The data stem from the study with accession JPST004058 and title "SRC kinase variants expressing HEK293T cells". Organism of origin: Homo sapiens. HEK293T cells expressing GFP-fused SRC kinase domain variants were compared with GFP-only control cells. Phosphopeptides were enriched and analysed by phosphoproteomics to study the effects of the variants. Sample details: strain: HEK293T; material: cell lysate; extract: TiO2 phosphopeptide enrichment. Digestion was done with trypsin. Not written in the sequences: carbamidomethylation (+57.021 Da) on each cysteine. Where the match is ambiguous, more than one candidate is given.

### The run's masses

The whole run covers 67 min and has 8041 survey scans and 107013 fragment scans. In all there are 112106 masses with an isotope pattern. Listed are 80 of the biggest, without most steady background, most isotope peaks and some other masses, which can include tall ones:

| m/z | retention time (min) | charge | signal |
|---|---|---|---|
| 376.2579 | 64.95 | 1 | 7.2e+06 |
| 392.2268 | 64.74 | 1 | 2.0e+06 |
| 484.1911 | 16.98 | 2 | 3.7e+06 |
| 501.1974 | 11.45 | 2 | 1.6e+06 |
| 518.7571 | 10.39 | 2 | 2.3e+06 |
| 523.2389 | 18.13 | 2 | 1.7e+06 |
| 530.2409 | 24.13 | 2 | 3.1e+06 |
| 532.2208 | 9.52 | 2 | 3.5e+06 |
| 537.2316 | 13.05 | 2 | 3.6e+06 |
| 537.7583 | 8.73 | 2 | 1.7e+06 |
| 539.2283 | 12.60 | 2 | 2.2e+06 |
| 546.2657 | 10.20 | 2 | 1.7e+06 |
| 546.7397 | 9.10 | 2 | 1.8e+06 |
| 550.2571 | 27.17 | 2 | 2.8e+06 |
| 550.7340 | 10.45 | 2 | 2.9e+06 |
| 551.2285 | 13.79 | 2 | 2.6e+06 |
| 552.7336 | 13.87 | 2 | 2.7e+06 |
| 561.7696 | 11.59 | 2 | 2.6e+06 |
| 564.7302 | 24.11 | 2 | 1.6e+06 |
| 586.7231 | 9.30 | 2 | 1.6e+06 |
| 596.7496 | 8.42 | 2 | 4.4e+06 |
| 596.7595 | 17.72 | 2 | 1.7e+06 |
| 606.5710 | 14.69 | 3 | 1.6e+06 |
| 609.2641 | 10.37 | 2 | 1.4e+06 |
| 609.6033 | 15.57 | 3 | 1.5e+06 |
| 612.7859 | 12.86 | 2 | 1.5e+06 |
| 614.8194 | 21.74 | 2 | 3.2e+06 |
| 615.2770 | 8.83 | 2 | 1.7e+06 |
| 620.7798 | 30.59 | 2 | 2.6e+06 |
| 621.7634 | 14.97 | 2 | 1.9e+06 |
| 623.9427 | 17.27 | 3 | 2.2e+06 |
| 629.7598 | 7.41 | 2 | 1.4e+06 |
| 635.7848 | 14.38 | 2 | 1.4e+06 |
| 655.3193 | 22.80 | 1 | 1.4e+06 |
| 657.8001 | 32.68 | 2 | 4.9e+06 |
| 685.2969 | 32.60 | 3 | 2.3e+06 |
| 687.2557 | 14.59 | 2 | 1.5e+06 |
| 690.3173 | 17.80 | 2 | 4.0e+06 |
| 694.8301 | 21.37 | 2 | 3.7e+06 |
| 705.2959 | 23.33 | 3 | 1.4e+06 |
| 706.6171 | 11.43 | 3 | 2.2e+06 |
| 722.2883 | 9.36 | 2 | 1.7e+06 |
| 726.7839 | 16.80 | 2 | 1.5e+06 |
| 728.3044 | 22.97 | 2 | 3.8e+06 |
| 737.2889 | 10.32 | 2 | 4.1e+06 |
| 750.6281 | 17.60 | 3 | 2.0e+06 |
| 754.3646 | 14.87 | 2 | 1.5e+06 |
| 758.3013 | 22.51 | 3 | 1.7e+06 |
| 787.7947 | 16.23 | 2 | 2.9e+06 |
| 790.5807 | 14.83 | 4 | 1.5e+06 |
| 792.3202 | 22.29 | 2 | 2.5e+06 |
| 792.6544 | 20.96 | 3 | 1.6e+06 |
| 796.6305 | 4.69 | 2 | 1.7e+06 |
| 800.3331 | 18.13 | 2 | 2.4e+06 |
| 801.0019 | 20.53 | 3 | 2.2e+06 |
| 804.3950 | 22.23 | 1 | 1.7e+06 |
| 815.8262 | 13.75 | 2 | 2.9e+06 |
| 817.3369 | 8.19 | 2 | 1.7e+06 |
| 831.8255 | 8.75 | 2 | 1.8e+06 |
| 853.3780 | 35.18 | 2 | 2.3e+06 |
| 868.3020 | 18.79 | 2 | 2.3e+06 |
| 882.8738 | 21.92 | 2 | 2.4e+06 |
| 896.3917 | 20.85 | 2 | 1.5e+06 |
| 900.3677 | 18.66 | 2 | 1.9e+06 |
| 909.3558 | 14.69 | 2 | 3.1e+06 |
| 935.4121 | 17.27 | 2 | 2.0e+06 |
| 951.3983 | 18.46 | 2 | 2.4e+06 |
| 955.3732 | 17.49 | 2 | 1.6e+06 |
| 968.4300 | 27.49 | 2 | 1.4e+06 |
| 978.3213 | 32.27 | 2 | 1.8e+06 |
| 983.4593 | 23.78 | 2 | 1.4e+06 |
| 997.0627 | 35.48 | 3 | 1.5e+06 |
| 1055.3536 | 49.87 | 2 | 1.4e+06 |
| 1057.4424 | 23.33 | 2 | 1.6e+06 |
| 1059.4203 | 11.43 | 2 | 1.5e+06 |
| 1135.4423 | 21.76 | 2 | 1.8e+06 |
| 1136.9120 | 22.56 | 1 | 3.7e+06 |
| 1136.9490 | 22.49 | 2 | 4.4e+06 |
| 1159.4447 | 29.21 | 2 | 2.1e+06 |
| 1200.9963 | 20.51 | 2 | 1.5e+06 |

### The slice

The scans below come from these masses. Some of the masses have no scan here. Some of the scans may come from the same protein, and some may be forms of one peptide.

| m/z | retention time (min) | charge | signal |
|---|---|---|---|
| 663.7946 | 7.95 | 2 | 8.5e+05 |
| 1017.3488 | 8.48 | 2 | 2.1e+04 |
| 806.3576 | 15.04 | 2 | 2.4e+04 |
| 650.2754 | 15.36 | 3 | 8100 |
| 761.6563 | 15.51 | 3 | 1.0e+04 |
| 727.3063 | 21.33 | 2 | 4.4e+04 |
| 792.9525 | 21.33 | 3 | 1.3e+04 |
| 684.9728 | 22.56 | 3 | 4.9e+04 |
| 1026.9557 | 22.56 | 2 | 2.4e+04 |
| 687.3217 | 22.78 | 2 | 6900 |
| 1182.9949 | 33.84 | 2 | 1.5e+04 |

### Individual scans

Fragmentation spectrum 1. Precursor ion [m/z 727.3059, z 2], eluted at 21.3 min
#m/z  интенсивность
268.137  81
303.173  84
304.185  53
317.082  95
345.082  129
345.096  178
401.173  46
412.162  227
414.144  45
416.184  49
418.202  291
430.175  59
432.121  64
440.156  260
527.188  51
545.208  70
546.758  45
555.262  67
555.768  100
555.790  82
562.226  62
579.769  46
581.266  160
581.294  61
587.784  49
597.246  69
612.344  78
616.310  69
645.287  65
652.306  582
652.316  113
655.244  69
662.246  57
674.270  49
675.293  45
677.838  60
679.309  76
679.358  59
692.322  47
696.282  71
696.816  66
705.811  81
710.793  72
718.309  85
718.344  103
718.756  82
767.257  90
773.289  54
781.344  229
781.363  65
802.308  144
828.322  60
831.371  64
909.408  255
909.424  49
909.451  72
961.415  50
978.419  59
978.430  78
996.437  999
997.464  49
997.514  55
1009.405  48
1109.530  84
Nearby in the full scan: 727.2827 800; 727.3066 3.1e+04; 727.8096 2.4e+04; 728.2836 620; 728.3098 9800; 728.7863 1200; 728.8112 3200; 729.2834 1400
Peaks accounted for:
y2+ +QR	303.173
y3+ +D	418.202
y4+ +Y	581.266
y5+ +A	652.306
y6+ +E	781.344
y7+ +Q	909.408
y8+ +S	996.437
y9+ +I	1109.530
y9++	555.262
b2+ +Y(ph)T	345.082
b4+ +IS	545.208
b6+ +QE	802.308
y3-NH3+	401.173
y8-H2O+	978.430
y9-NH3++	546.758
b3-H2O+	440.156
b4-H2O+	527.188
b5-H2O+	655.244
a3+	430.175
p-H2O++	718.309
First choice: Y(ph)TISQEAYDQR (0.99)

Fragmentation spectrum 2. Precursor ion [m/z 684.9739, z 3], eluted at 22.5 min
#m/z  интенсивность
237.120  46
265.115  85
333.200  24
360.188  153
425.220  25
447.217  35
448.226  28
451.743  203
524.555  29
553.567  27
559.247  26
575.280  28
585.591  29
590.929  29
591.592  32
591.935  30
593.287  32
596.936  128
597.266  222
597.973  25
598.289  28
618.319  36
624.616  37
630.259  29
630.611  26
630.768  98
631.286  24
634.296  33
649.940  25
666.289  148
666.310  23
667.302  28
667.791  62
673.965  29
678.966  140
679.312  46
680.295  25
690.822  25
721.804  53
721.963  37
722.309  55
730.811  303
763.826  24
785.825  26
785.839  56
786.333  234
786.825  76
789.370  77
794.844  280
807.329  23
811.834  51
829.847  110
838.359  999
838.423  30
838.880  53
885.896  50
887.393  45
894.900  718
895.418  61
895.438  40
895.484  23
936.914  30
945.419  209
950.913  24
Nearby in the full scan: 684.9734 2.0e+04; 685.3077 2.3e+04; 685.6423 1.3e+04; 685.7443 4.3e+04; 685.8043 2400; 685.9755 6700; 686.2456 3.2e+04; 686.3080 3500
Peaks accounted for:
y5+	618.319
y7++ +QR	451.743
y9++ +Y(ph)D	630.768
y10++ +A	666.289
y11++ +E	730.811
y12++ +Q	794.844
y13++ +S	838.359
y14++ +I	894.900
y14+++	596.936
y15++ +T	945.419
b2+ +YT	265.115
b5+ +ISQ	593.287
y11-H2O++	721.804
y11-NH3++	722.309
y12-H2O++	785.839
y12-NH3++	786.333
y13-NH3++	829.847
y14-H2O++	885.896
y15-NH3++	936.914
b3-H2O+	360.188
b4-H2O+	447.217
b5-H2O+	575.280
a2+	237.120
p-H2O+++	678.966
y14+++ M+1	597.266
First choice: YTISQEAY(ph)DQRQDTVR (0.99)

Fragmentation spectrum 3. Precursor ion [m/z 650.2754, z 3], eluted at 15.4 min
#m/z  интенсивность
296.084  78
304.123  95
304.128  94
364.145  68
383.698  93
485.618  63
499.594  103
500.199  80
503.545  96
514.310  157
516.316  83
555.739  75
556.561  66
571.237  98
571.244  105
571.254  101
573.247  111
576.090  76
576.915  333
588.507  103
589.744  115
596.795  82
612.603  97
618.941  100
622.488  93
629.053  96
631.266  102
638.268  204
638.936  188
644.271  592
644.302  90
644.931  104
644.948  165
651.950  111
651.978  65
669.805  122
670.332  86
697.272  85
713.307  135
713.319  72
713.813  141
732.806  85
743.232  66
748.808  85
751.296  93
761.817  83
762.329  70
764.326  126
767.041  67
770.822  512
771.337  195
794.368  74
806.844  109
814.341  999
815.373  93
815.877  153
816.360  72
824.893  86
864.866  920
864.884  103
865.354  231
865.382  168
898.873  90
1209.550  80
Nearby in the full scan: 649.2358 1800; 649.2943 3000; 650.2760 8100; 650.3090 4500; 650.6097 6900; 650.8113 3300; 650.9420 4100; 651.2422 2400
Peaks accounted for:
y5+	514.310
y7++ +DH	383.698
y9++ +Y(ph)T	555.739
y10+ +V	1209.550
y11++ +E	669.805
y12++ +S	713.307
y13++ +D	770.822
y14++ +S	814.341
y15++ +T	864.866
y15+++	576.915
y16+++ +Y	631.266
y13-H2O++	761.817
b3-H2O+	304.128
p-H2O+++	644.271
y12++ M+1	713.813
First choice: GYTSDSEVY(ph)TDHGRPGK (0.98)

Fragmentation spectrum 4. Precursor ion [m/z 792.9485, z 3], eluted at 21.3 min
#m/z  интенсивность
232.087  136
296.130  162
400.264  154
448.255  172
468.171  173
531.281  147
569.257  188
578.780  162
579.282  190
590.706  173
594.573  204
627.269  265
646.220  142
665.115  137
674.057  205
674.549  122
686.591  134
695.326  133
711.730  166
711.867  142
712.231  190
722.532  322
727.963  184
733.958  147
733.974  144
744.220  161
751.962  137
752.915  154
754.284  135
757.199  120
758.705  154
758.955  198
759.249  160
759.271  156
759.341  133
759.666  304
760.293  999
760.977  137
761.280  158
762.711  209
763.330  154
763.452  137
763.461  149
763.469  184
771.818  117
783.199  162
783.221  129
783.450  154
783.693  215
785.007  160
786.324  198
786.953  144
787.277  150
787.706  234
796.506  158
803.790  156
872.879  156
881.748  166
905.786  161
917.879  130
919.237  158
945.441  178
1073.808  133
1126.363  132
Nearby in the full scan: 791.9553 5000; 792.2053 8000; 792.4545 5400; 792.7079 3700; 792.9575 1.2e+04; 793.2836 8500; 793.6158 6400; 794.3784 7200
Peaks accounted for:
y3+ +PRK	400.264
y10++	627.269
b16++	905.786
p-H3PO4+++	760.293
p-H2O+++	786.953
p-NH3+++	787.277
First choice: HSCS(ph)PMGDGDPEAMEES(ph)PRK (0.40) or HS(ph)CSPMGDGDPEAMEES(ph)PRK (0.15)
The fragments leave the site open.

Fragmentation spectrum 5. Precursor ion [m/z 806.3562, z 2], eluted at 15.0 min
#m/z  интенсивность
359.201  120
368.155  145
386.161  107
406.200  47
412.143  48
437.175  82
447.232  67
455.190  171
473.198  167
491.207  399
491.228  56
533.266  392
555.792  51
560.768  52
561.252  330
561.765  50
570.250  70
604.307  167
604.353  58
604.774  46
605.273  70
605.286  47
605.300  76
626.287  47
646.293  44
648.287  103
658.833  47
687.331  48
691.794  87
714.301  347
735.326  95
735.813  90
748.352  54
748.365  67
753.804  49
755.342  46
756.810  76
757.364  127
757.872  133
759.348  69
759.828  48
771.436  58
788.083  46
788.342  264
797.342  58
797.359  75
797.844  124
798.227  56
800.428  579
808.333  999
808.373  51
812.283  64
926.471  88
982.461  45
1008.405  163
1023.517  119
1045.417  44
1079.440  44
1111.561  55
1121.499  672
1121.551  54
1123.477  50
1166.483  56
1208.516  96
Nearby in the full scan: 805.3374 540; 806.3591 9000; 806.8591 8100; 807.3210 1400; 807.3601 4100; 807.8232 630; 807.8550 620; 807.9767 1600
Peaks accounted for:
y3+ +PSR	359.201
y5+ +SS	533.266
y6+ +A	604.307
y8+ +PV	800.428
y11+ +PGS(ph)	1121.499
y11++	561.252
y12+ +S	1208.516
y12++	604.774
y13++ +S	648.287
y14++ +S	691.794
y15++ +S	735.326
b6+	491.207
b9+ +PGS(ph)	812.283
b11+ +PV	1008.405
b12+ +A	1079.440
b13+ +S	1166.483
y10-H3PO4+	926.471
y11-H3PO4+	1023.517
b5-H2O+	386.161
b6-H2O+	473.198
b7-H2O+	570.250
b9-H3PO4+	714.301
p-H3PO4++	757.364
p-H2O++	797.342
p-NH3++	797.844
p-H3PO4++ M+1	757.872
First choice: AASSSSPGS(ph)PVASSPSR (0.99)

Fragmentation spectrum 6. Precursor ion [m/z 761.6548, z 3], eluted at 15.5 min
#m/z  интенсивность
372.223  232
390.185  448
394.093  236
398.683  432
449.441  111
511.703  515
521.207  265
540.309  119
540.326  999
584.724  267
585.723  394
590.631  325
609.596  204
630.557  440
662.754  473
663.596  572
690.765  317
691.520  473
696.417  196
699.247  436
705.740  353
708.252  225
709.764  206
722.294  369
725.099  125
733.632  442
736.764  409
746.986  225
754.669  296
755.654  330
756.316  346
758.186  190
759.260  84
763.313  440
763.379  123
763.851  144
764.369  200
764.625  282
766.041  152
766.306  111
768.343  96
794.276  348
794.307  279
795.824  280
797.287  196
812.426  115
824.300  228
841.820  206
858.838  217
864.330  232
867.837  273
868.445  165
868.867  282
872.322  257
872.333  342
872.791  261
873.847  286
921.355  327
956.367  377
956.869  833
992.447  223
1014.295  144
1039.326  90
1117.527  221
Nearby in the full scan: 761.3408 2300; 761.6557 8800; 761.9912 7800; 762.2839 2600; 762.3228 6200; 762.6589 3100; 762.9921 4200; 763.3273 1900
Peaks accounted for:
y3+ +PQK	372.223
y5+ +PA	540.309
y9+	868.445
b7++	398.683
b9++ +Y(ph)E	584.724
b11++ +SC	708.252
b12++ +G	736.764
b13++ +D	794.276
b15++ +GV	872.322
b17++ +PA	956.367
b11-H2O++	699.247
p-H2O+++	755.654
b17++ M+1	956.869
First choice: RQGSEHTY(ph)ESCGDGVPAPQK (0.90)

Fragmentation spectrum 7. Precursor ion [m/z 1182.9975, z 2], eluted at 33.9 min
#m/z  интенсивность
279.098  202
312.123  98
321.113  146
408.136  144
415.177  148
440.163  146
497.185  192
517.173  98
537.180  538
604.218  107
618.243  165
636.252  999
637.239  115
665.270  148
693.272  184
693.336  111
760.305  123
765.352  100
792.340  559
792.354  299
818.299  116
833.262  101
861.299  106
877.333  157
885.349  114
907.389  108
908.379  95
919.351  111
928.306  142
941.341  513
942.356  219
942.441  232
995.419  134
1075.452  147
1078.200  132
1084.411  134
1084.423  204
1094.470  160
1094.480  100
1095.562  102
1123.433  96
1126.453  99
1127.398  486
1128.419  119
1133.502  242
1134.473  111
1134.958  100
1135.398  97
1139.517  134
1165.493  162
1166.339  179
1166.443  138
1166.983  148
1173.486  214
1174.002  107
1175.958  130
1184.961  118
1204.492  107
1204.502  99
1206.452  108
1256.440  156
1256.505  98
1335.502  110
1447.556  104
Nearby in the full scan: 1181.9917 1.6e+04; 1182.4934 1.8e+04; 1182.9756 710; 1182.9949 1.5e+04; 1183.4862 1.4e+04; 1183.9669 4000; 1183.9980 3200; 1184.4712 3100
Peaks accounted for: no assignments
First choice: no reliable match

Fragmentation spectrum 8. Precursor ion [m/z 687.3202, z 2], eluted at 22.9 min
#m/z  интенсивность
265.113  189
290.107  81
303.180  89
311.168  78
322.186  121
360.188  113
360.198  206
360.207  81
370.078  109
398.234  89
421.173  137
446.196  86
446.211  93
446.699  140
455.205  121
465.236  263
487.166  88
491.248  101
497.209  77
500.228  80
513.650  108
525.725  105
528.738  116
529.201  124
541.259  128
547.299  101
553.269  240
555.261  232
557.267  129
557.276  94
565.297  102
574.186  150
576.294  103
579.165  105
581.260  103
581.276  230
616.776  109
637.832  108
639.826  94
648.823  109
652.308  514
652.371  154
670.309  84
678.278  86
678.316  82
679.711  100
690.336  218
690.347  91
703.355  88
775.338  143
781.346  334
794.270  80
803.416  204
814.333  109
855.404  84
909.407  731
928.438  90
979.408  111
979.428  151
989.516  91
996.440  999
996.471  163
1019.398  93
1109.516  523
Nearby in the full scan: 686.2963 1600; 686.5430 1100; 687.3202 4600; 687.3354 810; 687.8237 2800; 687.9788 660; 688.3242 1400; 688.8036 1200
Compared with scan 1, the neutral mass is about 79.97 Da lighter. The peaks in common include that scan's y2+, y4+, y5+, y6+, y7+, y8+, y9+ and y9++. Shifted by that mass: scan 1's b4+ to 465.236.
Peaks accounted for:
y2+ +QR	303.180
y4+ +YD	581.260
y5+ +A	652.308
y6+ +E	781.346
y7+ +Q	909.407
y7++	455.205
y8+ +S	996.440
y9+ +I	1109.516
y9++	555.261
b4+	465.236
y7-H2O++	446.196
y7-NH3++	446.699
y8-NH3+	979.408
b3-H2O+	360.188
p-H2O++	678.316
First choice: YTISQEAYDQR (0.99)

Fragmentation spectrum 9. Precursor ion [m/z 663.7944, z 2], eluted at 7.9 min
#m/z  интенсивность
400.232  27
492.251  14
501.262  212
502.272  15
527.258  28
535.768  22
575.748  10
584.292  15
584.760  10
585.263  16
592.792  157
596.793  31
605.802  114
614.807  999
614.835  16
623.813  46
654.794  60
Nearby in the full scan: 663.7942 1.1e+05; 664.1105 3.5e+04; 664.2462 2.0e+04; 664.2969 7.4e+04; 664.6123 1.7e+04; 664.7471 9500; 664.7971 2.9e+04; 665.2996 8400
Peaks accounted for:
y3+ +PQR	400.232
y9++	501.262
y10++ +S(ph)	584.760
y9-H2O++	492.251
y10-H3PO4++	535.768
y10-H2O++	575.748
p-H3PO4++	614.807
p-H2O++	654.794
First choice: GTS(ph)PSSSSRPQR (0.55) or GTSPSSSS(ph)RPQR (0.10) or GTSPSSS(ph)SRPQR (0.10) or GTSPS(ph)SSSRPQR (0.05)
The fragments leave the site open.

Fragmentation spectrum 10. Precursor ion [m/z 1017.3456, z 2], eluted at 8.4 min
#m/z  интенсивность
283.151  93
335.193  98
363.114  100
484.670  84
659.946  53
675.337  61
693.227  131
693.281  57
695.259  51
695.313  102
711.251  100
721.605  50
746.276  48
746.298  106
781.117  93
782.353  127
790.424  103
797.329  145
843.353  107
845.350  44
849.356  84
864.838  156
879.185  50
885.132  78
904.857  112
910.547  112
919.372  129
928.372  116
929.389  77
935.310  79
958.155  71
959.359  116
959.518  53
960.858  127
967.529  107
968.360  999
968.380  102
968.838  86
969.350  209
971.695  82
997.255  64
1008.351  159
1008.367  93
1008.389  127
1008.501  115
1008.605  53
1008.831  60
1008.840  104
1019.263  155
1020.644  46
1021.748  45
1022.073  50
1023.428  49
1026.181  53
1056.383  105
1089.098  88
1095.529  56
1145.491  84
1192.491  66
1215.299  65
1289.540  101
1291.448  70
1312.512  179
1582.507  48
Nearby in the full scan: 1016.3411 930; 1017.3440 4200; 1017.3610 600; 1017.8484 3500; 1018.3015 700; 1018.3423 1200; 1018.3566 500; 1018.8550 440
Peaks accounted for:
y3+ +STK	335.193
y7+	695.313
y8+ +S	782.353
y11+ +PEH	1145.491
y12+ +S(ph)	1312.512
b3-H3PO4+	283.151
b3-H2O+	363.114
p-H3PO4++	968.360
p-H2O++	1008.351
p-NH3++	1008.831
First choice: RGS(ph)SSS(ph)S(ph)PEHSASSDSTK (0.15) or RGS(ph)S(ph)SSS(ph)PEHSASSDSTK (0.10) or RGS(ph)SS(ph)SS(ph)PEHSASSDSTK (0.10) or RGSSS(ph)S(ph)S(ph)PEHSASSDSTK (0.05)
The fragments leave the site open.

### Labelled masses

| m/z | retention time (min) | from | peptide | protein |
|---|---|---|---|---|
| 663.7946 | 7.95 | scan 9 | GTS(ph)PSSSSRPQR (uncertain) | NUP93, if the peptide is right |
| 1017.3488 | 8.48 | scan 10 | RGS(ph)SSS(ph)S(ph)PEHSASSDSTK (only a guess) | USP36, if the peptide is right |
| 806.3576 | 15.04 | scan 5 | AASSSSPGS(ph)PVASSPSR | GBF1 |
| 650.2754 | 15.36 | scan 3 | GYTSDSEVY(ph)TDHGRPGK | GBF1 |
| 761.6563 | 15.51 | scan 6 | RQGSEHTY(ph)ESCGDGVPAPQK | USP36 |
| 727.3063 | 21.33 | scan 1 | Y(ph)TISQEAYDQR | TBCB |
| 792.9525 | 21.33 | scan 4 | HSCS(ph)PMGDGDPEAMEES(ph)PRK (only a guess) | USP36, if the peptide is right |
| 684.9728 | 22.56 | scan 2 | YTISQEAY(ph)DQRQDTVR | TBCB |
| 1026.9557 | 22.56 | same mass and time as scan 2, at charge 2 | YTISQEAY(ph)DQRQDTVR | TBCB |
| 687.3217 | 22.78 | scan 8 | YTISQEAYDQR | TBCB |
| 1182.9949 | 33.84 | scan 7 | unassigned | - |

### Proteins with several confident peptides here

- Scans 1, 2 and 8: 2 peptides of Tubulin-folding cofactor B (TBCB, Q99426). These scans cover residues 107-122 of its 244 residues.
- Scans 3 and 5: 2 peptides of Golgi-specific brefeldin A-resistance guanine nucleotide exchange factor 1 (GBF1, Q92538). These scans cover residues 1316-1332 and 1777-1793 of its 1860 residues.